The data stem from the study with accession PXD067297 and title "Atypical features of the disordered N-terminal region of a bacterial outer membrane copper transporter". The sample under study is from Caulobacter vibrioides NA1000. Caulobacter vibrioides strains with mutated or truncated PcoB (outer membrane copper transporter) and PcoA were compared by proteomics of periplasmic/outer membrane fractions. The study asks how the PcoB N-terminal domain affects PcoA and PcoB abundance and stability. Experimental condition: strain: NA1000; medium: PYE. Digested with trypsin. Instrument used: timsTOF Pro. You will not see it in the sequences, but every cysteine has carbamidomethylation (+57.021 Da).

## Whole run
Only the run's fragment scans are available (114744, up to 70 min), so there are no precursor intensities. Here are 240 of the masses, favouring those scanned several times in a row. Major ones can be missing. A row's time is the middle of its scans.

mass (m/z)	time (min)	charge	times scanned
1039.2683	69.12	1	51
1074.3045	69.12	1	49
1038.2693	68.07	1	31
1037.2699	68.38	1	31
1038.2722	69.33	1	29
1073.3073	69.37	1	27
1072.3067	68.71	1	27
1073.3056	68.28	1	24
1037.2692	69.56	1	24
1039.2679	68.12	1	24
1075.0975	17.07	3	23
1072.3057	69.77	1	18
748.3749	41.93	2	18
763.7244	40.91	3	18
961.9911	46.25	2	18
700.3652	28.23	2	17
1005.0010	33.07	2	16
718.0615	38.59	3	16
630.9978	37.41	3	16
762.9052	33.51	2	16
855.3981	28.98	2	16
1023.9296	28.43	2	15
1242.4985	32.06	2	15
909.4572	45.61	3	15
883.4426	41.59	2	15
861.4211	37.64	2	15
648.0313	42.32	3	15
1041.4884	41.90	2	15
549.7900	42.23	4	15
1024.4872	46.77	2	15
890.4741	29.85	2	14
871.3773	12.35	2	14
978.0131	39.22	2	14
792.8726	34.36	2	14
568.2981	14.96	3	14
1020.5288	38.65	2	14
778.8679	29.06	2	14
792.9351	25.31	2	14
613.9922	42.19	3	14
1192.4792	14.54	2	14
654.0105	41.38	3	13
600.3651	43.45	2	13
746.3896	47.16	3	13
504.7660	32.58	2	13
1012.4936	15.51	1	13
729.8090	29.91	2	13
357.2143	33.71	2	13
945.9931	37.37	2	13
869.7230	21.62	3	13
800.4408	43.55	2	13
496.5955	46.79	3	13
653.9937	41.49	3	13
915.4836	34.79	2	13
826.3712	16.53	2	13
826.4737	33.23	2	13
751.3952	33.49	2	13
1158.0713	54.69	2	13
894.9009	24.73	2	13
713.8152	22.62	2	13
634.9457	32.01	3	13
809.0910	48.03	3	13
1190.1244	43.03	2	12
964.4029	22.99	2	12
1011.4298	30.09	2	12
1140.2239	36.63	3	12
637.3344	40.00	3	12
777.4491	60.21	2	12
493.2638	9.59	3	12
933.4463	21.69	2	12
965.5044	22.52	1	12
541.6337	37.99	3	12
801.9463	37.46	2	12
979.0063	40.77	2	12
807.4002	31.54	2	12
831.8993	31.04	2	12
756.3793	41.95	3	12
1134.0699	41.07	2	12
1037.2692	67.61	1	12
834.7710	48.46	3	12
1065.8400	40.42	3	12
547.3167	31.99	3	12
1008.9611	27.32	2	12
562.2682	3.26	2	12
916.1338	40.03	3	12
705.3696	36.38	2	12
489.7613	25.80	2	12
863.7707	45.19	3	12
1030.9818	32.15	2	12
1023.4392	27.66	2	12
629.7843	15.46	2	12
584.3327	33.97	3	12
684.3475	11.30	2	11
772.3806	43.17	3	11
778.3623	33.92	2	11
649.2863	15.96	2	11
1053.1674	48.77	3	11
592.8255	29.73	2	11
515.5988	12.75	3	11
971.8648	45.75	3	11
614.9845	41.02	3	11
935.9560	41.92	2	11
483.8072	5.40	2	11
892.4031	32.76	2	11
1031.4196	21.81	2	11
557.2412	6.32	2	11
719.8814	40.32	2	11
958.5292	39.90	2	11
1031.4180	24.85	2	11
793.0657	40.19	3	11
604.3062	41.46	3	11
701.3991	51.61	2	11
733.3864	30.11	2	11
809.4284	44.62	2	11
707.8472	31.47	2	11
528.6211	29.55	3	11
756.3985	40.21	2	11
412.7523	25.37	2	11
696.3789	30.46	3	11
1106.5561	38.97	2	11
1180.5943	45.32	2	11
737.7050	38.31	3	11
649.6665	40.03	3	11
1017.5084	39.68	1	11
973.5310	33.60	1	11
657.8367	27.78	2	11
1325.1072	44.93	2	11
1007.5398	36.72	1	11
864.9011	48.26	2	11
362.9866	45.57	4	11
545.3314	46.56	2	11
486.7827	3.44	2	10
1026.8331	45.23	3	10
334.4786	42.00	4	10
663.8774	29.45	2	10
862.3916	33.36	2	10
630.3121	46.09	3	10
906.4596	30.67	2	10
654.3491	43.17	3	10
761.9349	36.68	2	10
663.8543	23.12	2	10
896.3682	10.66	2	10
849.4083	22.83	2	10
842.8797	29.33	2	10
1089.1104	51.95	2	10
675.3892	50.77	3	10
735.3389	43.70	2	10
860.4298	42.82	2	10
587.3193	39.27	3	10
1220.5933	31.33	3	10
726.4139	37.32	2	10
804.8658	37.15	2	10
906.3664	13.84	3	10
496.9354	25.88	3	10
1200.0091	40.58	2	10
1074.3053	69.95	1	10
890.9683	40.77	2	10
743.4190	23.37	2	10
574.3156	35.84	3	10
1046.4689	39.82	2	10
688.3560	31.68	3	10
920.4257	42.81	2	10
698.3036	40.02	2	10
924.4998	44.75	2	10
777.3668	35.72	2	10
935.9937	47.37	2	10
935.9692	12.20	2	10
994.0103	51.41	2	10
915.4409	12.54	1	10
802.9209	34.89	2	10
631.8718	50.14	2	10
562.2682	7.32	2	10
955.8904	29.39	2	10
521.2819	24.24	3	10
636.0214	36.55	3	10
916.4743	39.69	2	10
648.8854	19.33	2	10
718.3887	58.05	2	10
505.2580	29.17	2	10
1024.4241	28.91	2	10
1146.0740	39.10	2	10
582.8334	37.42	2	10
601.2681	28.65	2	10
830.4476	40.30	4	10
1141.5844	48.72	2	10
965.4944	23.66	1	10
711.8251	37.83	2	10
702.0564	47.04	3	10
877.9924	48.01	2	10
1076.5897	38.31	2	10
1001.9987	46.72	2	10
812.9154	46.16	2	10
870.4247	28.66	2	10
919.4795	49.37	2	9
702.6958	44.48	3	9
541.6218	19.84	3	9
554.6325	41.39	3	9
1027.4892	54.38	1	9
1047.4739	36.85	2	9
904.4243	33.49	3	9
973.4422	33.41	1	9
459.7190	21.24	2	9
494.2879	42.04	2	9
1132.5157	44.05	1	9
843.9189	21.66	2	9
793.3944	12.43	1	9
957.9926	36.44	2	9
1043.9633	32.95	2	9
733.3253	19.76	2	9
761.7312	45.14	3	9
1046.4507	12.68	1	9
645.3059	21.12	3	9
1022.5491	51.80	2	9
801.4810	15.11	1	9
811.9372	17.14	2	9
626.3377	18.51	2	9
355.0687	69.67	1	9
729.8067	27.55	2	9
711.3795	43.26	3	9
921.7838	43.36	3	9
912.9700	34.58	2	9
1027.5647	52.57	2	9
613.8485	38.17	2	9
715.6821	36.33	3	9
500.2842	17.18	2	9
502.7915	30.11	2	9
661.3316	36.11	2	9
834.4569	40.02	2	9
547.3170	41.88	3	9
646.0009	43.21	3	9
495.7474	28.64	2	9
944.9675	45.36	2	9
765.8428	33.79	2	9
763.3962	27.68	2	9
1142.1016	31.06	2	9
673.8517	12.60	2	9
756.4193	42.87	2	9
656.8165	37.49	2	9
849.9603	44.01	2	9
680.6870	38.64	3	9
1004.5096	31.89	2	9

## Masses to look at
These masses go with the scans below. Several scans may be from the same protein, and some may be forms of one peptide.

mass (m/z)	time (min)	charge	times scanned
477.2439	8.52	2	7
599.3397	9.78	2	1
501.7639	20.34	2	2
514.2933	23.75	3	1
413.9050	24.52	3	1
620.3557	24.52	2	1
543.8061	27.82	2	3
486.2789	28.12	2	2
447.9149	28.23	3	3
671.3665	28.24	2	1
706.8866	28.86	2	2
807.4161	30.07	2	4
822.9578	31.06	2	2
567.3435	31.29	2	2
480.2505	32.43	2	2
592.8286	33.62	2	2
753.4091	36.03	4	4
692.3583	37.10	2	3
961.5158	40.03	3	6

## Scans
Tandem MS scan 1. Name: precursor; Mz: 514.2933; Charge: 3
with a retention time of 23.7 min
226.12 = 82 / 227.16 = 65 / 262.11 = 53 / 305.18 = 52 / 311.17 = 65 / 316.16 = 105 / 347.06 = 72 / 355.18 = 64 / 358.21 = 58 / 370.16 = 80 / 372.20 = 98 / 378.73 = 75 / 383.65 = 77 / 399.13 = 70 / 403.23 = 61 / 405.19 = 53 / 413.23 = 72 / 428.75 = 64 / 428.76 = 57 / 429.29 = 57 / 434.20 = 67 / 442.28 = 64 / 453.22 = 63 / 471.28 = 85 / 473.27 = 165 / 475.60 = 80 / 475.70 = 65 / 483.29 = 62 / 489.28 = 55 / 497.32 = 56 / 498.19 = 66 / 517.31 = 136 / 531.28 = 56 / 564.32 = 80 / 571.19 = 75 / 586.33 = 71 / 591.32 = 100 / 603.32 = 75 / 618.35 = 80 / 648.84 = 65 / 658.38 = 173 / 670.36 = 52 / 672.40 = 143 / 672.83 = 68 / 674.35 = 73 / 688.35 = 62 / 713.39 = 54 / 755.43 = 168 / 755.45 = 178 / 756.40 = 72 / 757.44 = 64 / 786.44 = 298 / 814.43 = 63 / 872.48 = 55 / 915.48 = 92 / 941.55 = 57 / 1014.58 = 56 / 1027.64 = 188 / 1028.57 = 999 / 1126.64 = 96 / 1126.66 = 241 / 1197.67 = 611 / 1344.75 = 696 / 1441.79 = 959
Marked peaks: 305.18 = y3 | 473.27 = y5 | 658.38 = y7 | 755.43 = y8 | 442.28 = y9++ | 1126.64 = y11 | 1197.67 = y12 | 1344.75 = y13 | 1441.79 = y14 | 786.44 = b7 | 358.21 = y4-H2O | 372.20 = internal WGK
Possible sequences: {"VPFAWGKPGKPASAK": "confident, 99%"}

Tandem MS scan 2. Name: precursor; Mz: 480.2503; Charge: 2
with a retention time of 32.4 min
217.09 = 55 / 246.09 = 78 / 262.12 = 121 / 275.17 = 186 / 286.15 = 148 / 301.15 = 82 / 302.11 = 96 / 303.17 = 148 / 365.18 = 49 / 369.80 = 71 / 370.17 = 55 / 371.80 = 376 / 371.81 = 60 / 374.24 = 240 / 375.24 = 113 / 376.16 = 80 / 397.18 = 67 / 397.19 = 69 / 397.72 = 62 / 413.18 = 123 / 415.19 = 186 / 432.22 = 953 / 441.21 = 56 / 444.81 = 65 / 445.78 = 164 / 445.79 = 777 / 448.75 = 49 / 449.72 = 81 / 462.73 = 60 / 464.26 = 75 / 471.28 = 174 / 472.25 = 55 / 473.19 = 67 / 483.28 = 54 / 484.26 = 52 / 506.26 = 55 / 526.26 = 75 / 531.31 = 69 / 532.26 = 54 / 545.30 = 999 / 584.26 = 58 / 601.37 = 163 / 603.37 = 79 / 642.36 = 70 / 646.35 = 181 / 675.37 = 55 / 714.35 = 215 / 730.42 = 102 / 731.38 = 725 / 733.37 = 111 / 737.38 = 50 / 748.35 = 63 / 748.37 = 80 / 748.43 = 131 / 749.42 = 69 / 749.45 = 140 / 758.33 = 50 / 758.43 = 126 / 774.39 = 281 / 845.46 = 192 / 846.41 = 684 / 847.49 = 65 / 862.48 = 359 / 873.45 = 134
Marked peaks: 303.17 = y3 | 432.22 = y4 | 545.30 = y5 | 731.38 = y6 | 846.41 = y7 | 415.19 = b3 | 714.35 = b6 | 286.15 = y3-NH3 | 397.19 = b3-H2O
Possible sequences: {"LDWIEGAR": "confident, 99%"}

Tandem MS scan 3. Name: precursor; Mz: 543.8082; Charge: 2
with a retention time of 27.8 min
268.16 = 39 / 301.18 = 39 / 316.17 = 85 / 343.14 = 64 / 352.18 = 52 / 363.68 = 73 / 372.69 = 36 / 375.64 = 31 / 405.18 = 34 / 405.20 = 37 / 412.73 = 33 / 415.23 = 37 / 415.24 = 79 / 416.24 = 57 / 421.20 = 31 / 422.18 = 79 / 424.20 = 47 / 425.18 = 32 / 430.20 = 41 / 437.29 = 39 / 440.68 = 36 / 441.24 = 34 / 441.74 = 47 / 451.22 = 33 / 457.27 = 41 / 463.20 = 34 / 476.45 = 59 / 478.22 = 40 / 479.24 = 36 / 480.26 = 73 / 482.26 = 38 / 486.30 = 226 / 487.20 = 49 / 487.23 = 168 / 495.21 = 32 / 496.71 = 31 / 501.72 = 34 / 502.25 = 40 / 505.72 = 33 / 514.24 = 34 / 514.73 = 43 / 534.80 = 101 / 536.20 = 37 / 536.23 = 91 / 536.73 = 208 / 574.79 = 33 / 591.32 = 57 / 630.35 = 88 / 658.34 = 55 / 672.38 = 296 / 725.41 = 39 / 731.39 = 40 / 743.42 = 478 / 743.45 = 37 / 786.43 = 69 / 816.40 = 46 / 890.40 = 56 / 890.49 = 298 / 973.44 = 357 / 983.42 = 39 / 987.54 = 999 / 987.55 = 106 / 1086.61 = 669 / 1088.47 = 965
Compared with scan 1, this peptide measures about 454.26 Da lighter. Recurring here: scan 1's b7. Moved by the same mass: scan 1's y8 to 301.18 (y3 here), y11 to 672.38 (y6 here), y12 to 743.42 (y7 here), y13 to 890.49 (y8 here), y14 to 987.54 (y9 here).
Marked peaks: 301.18 = y3 | 486.30 = y5 | 672.38 = y6 | 743.42 = y7 | 890.49 = y8 | 987.54 = y9 | 415.24 = b4 | 658.34 = b6 | 786.43 = b7 | 534.80 = p-H2O++ | 1086.61 = p | 316.17 = internal PFA | 502.25 = internal PFAW
Possible sequences: {"VPFAWGKPGK": "confident, 99%"}

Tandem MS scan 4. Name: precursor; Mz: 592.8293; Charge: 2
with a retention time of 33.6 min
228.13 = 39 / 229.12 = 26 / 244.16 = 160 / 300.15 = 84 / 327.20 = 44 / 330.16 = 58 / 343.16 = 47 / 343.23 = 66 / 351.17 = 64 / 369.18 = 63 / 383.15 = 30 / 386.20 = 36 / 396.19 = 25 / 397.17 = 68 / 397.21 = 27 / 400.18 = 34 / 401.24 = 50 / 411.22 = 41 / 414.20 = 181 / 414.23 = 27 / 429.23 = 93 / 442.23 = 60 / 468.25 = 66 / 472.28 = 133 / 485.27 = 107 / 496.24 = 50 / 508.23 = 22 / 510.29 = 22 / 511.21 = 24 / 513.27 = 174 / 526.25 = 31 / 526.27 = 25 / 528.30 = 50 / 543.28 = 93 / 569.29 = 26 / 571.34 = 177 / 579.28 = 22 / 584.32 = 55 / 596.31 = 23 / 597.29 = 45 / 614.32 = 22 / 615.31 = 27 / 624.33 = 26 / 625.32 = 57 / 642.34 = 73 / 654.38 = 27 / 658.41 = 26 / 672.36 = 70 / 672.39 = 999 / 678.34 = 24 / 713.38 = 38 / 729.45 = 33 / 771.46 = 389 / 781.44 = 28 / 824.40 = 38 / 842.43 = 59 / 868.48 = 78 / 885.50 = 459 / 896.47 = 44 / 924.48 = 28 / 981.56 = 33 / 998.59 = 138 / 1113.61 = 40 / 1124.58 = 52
Marked peaks: 244.16 = y2 | 343.23 = y3 | 472.28 = y4 | 571.34 = y5 | 672.39 = y6 | 771.46 = y7 | 885.50 = y8 | 998.59 = y9 | 1113.61 = y10 | 300.15 = b3 | 414.20 = b4 | 513.27 = b5 | 614.32 = b6 | 713.38 = b7 | 842.43 = b8 | 654.38 = y6-H2O | 868.48 = y8-NH3 | 981.56 = y9-NH3 | 396.19 = b4-H2O | 397.17 = b4-NH3 | 496.24 = b5-NH3 | 596.31 = b6-H2O | 597.29 = b6-NH3 | 386.20 = a4 | 485.27 = a5 | 584.32 = p-NH3++ | 228.13 = internal LN | 229.12 = internal DL | 327.20 = internal LNV | 330.16 = internal TVE | 343.16 = internal DLN | 414.23 = internal NVTV | 429.23 = internal VTVE | 442.23 = internal DLNV
Possible sequences: {"ADLNVTVEVPK": "confident, 99%"}

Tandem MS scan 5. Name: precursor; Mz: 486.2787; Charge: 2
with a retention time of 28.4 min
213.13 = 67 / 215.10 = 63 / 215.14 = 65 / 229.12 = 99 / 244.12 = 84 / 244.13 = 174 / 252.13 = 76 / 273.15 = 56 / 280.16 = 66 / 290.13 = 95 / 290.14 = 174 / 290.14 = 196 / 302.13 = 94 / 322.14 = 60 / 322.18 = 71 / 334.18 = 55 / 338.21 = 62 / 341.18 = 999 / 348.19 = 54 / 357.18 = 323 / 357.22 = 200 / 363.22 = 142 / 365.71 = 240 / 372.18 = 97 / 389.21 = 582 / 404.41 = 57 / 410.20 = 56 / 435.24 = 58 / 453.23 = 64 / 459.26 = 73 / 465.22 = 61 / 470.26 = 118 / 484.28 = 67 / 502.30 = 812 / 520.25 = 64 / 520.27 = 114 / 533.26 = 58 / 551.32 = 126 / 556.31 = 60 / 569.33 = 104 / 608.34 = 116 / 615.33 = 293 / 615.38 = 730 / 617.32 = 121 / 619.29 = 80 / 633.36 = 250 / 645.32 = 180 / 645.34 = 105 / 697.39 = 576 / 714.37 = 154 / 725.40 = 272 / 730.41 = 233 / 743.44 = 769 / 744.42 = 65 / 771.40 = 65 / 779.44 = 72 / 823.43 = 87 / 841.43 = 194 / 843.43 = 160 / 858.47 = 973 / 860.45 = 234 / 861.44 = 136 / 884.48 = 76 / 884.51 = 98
Marked peaks: 290.14 = y2 | 389.21 = y3 | 502.30 = y4 | 615.38 = y5 | 743.44 = y6 | 858.47 = y7 | 229.12 = b2 | 357.18 = b3 | 470.26 = b4 | 372.18 = y3-NH3 | 363.22 = y6-H2O++ | 841.43 = y7-NH3 | 453.23 = b4-NH3 | 779.44 = b7-H2O
Possible sequences: {"IDQLLVDR": "confident, 99%"}
Probable second peptide in the scan: IYKLDPPGA (2+), giving 244.13 = y3 | 341.18 = y4 | 697.39 = y7 | 730.41 = b6 | 860.45 = y8 | 884.48 = b8

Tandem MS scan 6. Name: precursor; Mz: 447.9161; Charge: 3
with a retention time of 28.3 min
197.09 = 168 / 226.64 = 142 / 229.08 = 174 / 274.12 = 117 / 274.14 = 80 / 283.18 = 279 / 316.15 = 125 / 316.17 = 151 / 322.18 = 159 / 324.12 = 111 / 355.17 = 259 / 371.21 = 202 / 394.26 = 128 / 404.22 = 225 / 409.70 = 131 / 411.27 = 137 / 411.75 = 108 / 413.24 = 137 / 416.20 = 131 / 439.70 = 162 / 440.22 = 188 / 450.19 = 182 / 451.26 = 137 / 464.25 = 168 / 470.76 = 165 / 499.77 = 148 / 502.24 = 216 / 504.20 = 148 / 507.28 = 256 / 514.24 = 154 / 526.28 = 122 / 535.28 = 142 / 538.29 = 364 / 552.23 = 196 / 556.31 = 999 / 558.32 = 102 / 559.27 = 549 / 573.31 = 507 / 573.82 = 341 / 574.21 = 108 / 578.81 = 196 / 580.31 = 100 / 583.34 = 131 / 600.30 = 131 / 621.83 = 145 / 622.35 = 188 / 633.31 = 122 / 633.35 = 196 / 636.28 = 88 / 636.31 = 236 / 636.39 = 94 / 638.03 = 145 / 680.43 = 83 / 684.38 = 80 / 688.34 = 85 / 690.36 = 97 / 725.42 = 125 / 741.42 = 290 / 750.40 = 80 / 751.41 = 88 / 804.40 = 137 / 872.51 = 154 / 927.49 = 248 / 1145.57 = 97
Compared with scan 3, this peptide measures about 255.12 Da heavier. Moved by the same mass: scan 3's y3 to 556.31 (y6 here), y5 to 741.42 (y8 here), y6 to 927.49 (y9 here).
Marked peaks: 274.14 = y3 | 556.31 = y6 | 741.42 = y8 | 371.21 = y8++ | 927.49 = y9 | 464.25 = y9++ | 499.77 = y10++ | 573.31 = y11++ | 621.83 = y12++ | 470.76 = b9++ | 583.34 = b11++ | 538.29 = y6-H2O | 526.28 = b10-NH3++ | 283.18 = internal GKP | 451.26 = internal PGKPA | 502.24 = internal PFAW
Possible sequences: {"VPFAWGKPGKPAS": "confident, 99%"}

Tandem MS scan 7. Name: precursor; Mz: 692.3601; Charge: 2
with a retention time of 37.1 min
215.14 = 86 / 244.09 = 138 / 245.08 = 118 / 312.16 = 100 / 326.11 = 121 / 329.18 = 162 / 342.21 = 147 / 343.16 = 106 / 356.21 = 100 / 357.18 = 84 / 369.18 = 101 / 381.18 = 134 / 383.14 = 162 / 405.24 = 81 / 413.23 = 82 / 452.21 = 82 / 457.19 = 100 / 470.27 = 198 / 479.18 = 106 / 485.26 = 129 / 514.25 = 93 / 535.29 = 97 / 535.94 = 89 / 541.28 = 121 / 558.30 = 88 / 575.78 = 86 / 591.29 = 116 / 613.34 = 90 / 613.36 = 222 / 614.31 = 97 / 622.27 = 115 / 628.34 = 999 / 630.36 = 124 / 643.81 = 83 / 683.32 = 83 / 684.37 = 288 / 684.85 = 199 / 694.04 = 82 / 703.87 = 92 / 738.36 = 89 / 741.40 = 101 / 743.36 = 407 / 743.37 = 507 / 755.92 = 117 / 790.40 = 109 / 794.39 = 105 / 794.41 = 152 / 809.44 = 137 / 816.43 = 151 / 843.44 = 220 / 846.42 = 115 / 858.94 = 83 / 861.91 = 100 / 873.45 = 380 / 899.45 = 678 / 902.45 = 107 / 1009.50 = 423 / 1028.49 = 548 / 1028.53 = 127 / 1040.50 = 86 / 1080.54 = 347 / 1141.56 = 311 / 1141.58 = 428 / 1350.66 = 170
Marked peaks: 628.34 = y6 | 743.37 = y7 | 899.45 = y9 | 1028.49 = y10 | 1141.58 = y11 | 356.21 = b3 | 485.26 = b4 | 514.25 = y5-NH3 | 738.36 = b7-H2O | 215.14 = a2 | 312.16 = internal VDP | 357.18 = internal ADVA | 369.18 = internal GVDP
Possible sequences: {"LELEGVDPADVAR": "fairly confident, 90%"}

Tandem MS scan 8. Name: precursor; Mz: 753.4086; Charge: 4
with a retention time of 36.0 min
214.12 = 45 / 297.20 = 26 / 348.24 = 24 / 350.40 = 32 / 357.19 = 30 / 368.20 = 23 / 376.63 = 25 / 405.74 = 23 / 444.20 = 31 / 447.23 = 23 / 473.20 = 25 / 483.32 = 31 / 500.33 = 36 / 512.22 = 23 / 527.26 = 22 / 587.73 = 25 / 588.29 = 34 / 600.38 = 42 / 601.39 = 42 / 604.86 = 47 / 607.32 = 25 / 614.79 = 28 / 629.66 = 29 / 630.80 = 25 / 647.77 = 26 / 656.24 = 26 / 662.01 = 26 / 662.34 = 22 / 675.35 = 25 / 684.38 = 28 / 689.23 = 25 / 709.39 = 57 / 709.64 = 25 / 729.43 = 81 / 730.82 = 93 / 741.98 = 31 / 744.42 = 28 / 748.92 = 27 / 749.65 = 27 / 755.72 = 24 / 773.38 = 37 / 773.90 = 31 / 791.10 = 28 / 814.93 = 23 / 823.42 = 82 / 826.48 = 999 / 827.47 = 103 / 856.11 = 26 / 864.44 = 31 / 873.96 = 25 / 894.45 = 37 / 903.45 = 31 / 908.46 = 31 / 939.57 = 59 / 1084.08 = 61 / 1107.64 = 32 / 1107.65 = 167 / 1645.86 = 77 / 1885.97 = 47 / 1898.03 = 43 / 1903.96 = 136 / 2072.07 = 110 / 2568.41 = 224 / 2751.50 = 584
Marked peaks: 600.38 = y5 | 729.43 = y6 | 826.48 = y7 | 939.57 = y8 | 1107.65 = y10 | 791.10 = y22+++ | 2751.50 = y26 | 444.20 = b5 | 1903.96 = b19 | 2072.07 = b21 | 894.45 = b18-NH3++ | 1885.97 = b19-H2O | 1084.08 = b22-H2O++ | 748.92 = p-H2O++++
Possible sequences: {"TGTPSPVAATEPVRDEPVVPAIPETPVRK": "fairly confident, 90%"}

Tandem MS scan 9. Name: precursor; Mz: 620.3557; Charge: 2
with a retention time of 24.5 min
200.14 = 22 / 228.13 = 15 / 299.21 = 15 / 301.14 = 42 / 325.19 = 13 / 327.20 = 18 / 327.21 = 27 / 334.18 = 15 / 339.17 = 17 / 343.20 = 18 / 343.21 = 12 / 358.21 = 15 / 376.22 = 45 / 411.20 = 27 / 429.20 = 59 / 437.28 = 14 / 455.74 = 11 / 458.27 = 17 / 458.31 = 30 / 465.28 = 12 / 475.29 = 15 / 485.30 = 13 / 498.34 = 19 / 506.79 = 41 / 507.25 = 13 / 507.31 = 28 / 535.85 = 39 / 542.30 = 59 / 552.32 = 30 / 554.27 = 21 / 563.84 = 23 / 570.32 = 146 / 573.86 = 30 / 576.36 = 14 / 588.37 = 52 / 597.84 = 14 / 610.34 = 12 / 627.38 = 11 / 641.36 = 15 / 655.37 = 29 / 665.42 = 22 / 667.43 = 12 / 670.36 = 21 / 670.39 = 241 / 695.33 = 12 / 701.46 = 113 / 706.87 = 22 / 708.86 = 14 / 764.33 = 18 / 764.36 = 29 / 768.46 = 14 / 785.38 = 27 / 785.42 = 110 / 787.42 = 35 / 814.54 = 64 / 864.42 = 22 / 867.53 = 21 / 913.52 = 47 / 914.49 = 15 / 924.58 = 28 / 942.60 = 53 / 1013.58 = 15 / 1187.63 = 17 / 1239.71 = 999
Marked peaks: 458.31 = y4 | 670.39 = y6 | 785.42 = y7 | 913.52 = y8 | 506.79 = y9++ | 228.13 = b3 | 327.20 = b4 | 570.32 = b6 | 437.28 = b5-H2O | 325.19 = b7-H2O++ | 200.14 = a3 | 1239.71 = p | 343.20 = internal VKD
Possible sequences: {"GGLVKDPDVIAR": "fairly confident, 90%"}

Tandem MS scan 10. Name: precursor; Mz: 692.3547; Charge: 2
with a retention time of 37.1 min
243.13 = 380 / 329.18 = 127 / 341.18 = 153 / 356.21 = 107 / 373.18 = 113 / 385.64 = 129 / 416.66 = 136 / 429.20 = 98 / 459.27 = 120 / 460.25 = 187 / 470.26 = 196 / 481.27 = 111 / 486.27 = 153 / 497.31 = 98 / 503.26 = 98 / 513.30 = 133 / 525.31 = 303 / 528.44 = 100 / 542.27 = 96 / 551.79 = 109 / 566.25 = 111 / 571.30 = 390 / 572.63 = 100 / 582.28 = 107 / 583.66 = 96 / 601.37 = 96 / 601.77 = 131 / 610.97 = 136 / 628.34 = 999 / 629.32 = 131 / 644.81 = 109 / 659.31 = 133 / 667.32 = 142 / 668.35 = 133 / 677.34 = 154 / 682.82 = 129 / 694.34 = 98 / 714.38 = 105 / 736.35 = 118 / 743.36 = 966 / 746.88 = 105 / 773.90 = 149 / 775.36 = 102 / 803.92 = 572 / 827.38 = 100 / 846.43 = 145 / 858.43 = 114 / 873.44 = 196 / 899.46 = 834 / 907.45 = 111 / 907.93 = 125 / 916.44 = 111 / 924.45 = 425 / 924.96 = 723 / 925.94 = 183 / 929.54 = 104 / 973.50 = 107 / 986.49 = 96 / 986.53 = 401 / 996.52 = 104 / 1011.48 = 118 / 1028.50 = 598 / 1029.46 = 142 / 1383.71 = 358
Same precursor as scan 7 and at about the same time. The peaks in common include that scan's b3, y6, y7, y9 and y10.
Marked peaks: 460.25 = y4 | 628.34 = y6 | 743.36 = y7 | 899.46 = y9 | 1028.50 = y10 | 571.30 = y11++ | 243.13 = b2 | 356.21 = b3 | 542.27 = b5 | 924.45 = b9 | 1011.48 = y10-NH3 | 1383.71 = p
Possible sequences: {"LELEGVDPADVAR": "confident, 99%"}

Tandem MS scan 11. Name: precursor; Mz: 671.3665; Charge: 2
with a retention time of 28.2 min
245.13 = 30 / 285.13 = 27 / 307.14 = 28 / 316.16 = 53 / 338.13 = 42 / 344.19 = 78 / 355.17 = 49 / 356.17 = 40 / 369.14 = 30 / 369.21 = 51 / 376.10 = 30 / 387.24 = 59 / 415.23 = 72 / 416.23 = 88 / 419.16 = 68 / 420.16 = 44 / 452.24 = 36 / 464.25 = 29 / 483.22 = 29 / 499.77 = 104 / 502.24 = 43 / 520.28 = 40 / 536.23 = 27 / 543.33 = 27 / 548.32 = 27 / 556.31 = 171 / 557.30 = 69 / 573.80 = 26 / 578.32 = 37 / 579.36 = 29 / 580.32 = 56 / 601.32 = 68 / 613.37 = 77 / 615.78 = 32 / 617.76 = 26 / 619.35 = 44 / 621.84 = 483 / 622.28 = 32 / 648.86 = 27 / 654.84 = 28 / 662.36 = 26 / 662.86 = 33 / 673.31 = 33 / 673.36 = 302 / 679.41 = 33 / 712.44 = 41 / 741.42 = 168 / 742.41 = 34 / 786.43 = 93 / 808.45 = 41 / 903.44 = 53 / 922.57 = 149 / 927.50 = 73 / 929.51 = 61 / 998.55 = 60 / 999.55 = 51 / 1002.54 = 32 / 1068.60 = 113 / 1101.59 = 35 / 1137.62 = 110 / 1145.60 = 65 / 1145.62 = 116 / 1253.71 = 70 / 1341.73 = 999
Same neutral mass as scan 6, at another charge and at about the same time. Shared peaks include scan 6's y6, y8, y9, y9++, y10++ and y12++.
Marked peaks: 556.31 = y6 | 741.42 = y8 | 927.50 = y9 | 464.25 = y9++ | 998.55 = y10 | 499.77 = y10++ | 1145.60 = y11 | 621.84 = y12++ | 344.19 = b3 | 415.23 = b4 | 601.32 = b5 | 786.43 = b7 | 1068.60 = b10 | 662.36 = p-H2O++ | 662.86 = p-NH3++ | 1341.73 = p | 316.16 = internal PFA | 502.24 = internal PFAW
Possible sequences: {"VPFAWGKPGKPAS": "confident, 99%"}

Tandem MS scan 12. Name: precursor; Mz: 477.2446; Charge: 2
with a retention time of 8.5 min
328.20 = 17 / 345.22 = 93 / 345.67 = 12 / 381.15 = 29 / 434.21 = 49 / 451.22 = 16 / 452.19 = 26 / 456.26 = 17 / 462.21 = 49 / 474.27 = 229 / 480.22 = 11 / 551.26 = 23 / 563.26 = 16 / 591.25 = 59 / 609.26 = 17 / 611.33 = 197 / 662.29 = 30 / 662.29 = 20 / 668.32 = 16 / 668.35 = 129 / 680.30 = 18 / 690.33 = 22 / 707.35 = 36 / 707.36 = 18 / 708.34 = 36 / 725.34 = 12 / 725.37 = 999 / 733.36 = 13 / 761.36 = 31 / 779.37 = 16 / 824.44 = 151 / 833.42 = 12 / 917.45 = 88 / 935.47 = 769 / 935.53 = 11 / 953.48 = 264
Marked peaks: 345.22 = y3 | 474.27 = y4 | 611.33 = y5 | 668.35 = y6 | 725.37 = y7 | 824.44 = y8 | 480.22 = b5 | 609.26 = b6 | 680.30 = b7 | 779.37 = b8 | 328.20 = y3-NH3 | 456.26 = y4-H2O | 707.36 = y7-H2O | 708.34 = y7-NH3 | 462.21 = b5-H2O | 591.25 = b6-H2O | 662.29 = b7-H2O | 761.36 = b8-H2O | 953.48 = p | 381.15 = internal GGHE
Possible sequences: {"EVGGHEAVR": "confident, 99%"}

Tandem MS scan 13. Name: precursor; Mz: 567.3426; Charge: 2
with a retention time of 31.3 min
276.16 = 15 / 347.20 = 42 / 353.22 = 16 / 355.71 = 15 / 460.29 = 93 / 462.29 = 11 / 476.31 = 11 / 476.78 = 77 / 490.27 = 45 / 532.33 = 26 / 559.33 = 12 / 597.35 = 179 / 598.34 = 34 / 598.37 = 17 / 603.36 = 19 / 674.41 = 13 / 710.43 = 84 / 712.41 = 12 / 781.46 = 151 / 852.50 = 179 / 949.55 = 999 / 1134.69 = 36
Marked peaks: 276.16 = y2 | 347.20 = y3 | 460.29 = y4 | 597.35 = y5 | 710.43 = y6 | 355.71 = y6++ | 781.46 = y7 | 852.50 = y8 | 949.55 = y9 | 353.22 = b4 | 674.41 = b7 | 490.27 = internal PAALH | 603.36 = internal PAALHL
Possible sequences: {"ALPAALHLATR": "confident, 99%"}

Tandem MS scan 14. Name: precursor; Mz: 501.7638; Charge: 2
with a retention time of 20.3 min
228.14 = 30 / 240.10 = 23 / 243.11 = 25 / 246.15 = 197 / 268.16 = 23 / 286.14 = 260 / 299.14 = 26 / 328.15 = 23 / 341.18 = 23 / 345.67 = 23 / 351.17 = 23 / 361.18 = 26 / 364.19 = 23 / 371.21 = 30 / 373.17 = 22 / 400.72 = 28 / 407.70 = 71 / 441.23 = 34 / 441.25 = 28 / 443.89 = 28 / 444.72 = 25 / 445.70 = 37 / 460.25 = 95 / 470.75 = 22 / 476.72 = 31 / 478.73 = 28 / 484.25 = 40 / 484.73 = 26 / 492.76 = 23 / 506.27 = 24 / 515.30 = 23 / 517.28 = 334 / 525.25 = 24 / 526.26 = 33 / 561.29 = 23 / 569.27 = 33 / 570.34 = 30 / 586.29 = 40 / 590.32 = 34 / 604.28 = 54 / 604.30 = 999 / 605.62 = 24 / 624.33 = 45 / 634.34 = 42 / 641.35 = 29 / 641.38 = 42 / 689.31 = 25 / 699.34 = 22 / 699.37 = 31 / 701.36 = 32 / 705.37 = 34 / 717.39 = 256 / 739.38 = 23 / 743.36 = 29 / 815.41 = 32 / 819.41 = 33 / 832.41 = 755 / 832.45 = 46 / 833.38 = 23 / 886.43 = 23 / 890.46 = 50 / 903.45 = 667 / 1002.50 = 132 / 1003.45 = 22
Marked peaks: 246.15 = y2 | 361.18 = y3 | 460.25 = y4 | 517.28 = y5 | 604.30 = y6 | 717.39 = y7 | 832.41 = y8 | 903.45 = y9 | 286.14 = b3 | 228.14 = y2-H2O | 586.29 = y6-H2O | 699.37 = y7-H2O | 407.70 = y8-H2O++ | 886.43 = y9-NH3 | 624.33 = b7-H2O | 492.76 = p-H2O++
Possible sequences: {"VADLSGVDAR": "confident, 99%"}

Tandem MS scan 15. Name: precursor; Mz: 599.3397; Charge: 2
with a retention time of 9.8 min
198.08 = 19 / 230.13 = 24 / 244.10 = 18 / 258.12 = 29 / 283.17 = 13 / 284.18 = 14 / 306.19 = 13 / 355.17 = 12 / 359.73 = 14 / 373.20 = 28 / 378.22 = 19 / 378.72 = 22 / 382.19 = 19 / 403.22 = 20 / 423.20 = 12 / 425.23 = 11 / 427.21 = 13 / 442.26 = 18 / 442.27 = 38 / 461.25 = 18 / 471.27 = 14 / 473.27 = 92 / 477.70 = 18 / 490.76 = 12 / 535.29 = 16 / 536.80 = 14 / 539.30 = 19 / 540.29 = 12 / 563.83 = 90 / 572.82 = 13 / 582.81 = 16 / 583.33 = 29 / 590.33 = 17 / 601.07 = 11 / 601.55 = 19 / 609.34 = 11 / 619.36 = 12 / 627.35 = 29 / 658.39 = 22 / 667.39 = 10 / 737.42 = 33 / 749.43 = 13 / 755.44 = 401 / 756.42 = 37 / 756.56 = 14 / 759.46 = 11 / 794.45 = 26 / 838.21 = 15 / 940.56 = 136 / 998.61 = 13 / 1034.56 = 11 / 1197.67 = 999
Relative to scan 1, this peptide measures about 343.19 Da lighter. Shared peaks include that scan's y5, y7, y8 and y9++.
Marked peaks: 473.27 = y5 | 658.39 = y7 | 755.44 = y8 | 442.27 = y9++ | 940.56 = y10 | 563.83 = y11++ | 258.12 = b2 | 540.29 = b5 | 490.76 = b10++ | 230.13 = a2 | 590.33 = p-H2O++ | 1197.67 = p
Possible sequences: {"AWGKPGKPASAK": "confident, 99%"}

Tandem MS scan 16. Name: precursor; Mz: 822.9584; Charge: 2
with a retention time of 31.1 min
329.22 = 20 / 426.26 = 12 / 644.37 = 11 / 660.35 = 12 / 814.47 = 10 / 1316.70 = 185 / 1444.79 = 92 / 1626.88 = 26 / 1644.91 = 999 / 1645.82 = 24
Marked peaks: 644.37 = y6 | 1316.70 = y12 | 1444.79 = y13 | 329.22 = b3 | 426.26 = b4 | 1644.91 = p
Possible sequences: {"SLKPGQYNLVVEAAR": "fairly confident, 90%"}

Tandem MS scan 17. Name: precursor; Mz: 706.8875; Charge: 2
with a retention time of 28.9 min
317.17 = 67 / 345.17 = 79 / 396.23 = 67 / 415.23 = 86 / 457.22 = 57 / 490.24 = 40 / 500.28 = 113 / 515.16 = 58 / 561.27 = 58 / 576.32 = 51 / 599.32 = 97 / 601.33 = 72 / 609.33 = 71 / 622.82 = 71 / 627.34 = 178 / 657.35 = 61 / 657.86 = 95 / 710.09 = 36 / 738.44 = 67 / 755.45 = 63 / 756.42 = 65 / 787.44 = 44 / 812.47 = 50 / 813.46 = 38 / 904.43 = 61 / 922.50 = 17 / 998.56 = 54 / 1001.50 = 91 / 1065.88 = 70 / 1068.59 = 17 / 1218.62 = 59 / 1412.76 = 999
Relative to scan 6, the neutral mass is about 71.03 Da heavier. Moved by the same mass, divided by the ion's charge: scan 6's y3 to 345.17 (y4 here), y6 to 627.34 (y7 here), y8 to 812.47 (y9 here), y12++ to 657.35 (y13++ here).
Marked peaks: 345.17 = y4 | 627.34 = y7 | 755.45 = y8 | 812.47 = y9 | 998.56 = y10 | 657.35 = y13++ | 415.23 = b4 | 1068.59 = b10 | 609.33 = y7-H2O | 922.50 = b9-H2O | 1412.76 = p | 657.86 = y13++ isotope
Possible sequences: {"VPFAWGKPGKPASA": "fairly confident, 90%"}

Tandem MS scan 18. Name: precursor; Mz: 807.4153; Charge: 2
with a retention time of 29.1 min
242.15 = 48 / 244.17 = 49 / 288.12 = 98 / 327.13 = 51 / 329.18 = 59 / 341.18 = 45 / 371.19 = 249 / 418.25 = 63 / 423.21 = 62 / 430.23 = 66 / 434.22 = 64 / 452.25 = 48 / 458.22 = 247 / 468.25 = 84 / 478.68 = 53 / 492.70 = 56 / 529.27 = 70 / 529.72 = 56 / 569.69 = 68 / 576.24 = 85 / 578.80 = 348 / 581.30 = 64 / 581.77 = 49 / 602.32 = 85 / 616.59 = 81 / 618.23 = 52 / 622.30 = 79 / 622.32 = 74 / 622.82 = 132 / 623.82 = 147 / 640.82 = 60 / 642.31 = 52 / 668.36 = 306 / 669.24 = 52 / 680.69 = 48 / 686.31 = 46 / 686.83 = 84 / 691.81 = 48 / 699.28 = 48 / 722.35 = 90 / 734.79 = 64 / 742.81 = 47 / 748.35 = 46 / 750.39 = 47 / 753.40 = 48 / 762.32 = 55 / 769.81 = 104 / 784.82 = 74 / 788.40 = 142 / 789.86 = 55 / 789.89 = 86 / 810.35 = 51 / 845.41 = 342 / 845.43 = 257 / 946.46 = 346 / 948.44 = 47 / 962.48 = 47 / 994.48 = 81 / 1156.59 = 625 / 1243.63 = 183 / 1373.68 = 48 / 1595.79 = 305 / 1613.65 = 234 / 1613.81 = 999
Marked peaks: 602.32 = y5 | 788.40 = y7 | 845.41 = y8 | 423.21 = y8++ | 946.46 = y9 | 1156.59 = y11 | 578.80 = y11++ | 1243.63 = y12 | 622.32 = y12++ | 686.83 = y13++ | 722.35 = y14++ | 242.15 = b3 | 371.19 = b4 | 458.22 = b5 | 668.36 = b7 | 994.48 = b11-H2O | 430.23 = a5 | 1613.81 = p | 288.12 = internal AES | 329.18 = internal ITGG
Possible sequences: {"GLAESPITGGEGQIER": "fairly confident, 90%"}

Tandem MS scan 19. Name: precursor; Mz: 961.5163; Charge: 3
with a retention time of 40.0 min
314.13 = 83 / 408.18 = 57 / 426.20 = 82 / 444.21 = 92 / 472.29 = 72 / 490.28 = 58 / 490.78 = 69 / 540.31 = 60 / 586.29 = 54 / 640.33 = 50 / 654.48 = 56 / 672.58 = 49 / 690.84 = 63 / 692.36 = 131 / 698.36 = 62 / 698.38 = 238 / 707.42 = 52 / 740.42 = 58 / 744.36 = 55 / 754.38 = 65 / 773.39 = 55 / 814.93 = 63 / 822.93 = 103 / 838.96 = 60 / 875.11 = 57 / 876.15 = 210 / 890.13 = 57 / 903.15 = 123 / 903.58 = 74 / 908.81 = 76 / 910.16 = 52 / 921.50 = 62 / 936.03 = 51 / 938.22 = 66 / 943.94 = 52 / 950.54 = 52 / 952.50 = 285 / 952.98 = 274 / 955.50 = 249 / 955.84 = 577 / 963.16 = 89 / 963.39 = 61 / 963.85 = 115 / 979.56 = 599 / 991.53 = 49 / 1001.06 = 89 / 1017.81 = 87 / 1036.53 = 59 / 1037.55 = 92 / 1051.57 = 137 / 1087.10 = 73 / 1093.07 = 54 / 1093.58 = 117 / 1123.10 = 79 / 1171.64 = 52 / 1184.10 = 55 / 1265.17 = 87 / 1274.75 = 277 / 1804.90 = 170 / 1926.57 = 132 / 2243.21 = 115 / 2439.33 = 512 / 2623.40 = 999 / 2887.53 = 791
Compared with scan 8, the neutral mass is about 128.08 Da lighter. The peaks in common include scan 8's b5. Moved by the same mass: that scan's y10 to 979.56 (y9 here), y26 to 2623.40 (y25 here).
Marked peaks: 472.29 = y4 | 698.38 = y6 | 979.56 = y9 | 490.28 = y9++ | 1274.75 = y12 | 936.03 = y17++ | 2243.21 = y21 | 1171.64 = y22++ | 2439.33 = y23 | 2623.40 = y25 | 444.21 = b5 | 640.33 = b7 | 1804.90 = b18 | 952.50 = b19++ | 1036.53 = b21++ | 1093.07 = b22++ | 991.53 = y18-H2O++ | 426.20 = b5-H2O | 955.50 = p-H2O+++ | 955.84 = p-NH3+++ | 490.78 = y9++ isotope
Possible sequences: {"TGTPSPVAATEPVRDEPVVPAIPETPVR": "fairly confident, 90%"}

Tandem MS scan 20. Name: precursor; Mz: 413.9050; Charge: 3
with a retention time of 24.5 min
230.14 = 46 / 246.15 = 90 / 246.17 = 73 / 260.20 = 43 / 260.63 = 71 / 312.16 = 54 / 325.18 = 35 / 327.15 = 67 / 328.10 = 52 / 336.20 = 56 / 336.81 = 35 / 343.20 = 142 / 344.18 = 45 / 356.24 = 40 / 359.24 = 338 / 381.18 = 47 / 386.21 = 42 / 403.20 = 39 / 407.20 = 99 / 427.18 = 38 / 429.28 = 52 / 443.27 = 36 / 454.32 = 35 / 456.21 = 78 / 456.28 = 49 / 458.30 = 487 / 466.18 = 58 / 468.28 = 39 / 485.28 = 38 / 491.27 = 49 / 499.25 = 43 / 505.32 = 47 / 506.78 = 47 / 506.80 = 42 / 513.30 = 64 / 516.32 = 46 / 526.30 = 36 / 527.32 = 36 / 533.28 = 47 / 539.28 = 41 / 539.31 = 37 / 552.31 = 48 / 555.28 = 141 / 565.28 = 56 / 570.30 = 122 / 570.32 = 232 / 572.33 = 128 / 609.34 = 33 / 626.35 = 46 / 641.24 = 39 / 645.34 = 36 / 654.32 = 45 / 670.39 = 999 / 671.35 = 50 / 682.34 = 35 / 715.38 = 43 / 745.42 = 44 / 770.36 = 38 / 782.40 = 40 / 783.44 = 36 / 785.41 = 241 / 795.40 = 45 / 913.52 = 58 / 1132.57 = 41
Same neutral mass as scan 9, in a different charge state and at about the same time. Shared peaks include that scan's b6, y4, y6, y7, y8 and y9++.
Marked peaks: 246.15 = y2 | 359.24 = y3 | 458.30 = y4 | 670.39 = y6 | 785.41 = y7 | 913.52 = y8 | 506.80 = y9++ | 570.32 = b6 | 782.40 = b8 | 552.31 = b6-H2O | 312.16 = internal PDV | 343.20 = internal VKD | 427.18 = internal DPDV | 456.21 = internal KDPD | 456.28 = internal LVKD
Possible sequences: {"GGLVKDPDVIAR": "confident, 99%"}

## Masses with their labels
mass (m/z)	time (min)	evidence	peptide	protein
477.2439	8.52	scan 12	EVGGHEAVR	Periplasmic protein (A0A0H3CCI1)
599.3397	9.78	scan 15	AWGKPGKPASAK	Periplasmic protein (A0A0H3CCI1)
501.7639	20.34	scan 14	VADLSGVDAR	rRNA methylase (A0A0H3C7Y8)
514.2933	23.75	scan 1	VPFAWGKPGKPASAK	Periplasmic protein (A0A0H3CCI1)
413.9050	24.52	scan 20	GGLVKDPDVIAR	rRNA methylase (A0A0H3C7Y8)
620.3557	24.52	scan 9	GGLVKDPDVIAR	rRNA methylase (A0A0H3C7Y8)
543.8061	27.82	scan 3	VPFAWGKPGK	Periplasmic protein (A0A0H3CCI1)
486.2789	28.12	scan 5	IDQLLVDR	rRNA methylase (A0A0H3C7Y8)
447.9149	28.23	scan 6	VPFAWGKPGKPAS	Periplasmic protein (A0A0H3CCI1)
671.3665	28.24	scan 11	VPFAWGKPGKPAS	Periplasmic protein (A0A0H3CCI1)
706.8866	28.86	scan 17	VPFAWGKPGKPASA	Periplasmic protein (A0A0H3CCI1)
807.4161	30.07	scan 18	GLAESPITGGEGQIER	rRNA methylase (A0A0H3C7Y8)
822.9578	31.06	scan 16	SLKPGQYNLVVEAAR	Periplasmic protein (A0A0H3CCI1)
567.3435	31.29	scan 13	ALPAALHLATR	rRNA methylase (A0A0H3C7Y8)
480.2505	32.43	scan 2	LDWIEGAR	D,D-heptose 1,7-bisphosphate phosphatase (A0A0H3CCB7)
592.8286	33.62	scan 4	ADLNVTVEVPK	Periplasmic protein (A0A0H3CCI1)
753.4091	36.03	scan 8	TGTPSPVAATEPVRDEPVVPAIPETPVRK	nuoD
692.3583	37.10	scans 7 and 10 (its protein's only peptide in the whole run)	LELEGVDPADVAR	CCNA_03737 (rests on one peptide)
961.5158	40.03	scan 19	TGTPSPVAATEPVRDEPVVPAIPETPVR	nuoD

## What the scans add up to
- Scans 1, 3, 4, 6, 11, 12, 15, 16 and 17: 8 peptides of Periplasmic protein (CCNA_03156, A0A0H3CCI1). These scans cover residues 22-32 and 120-158 of its 171 residues.
- Scans 5, 9, 13, 14, 18 and 20: 5 peptides of rRNA methylase (CCNA_01385, A0A0H3C7Y8). These scans cover residues 6-13, 125-134, 160-170, 192-203 and 221-236 of its 243 residues.
- Scans 8 and 19: 2 peptides of NADH-quinone oxidoreductase subunit D (nuoD, A0A0H3C9C5). These scans cover residues 2-30 of its 416 residues.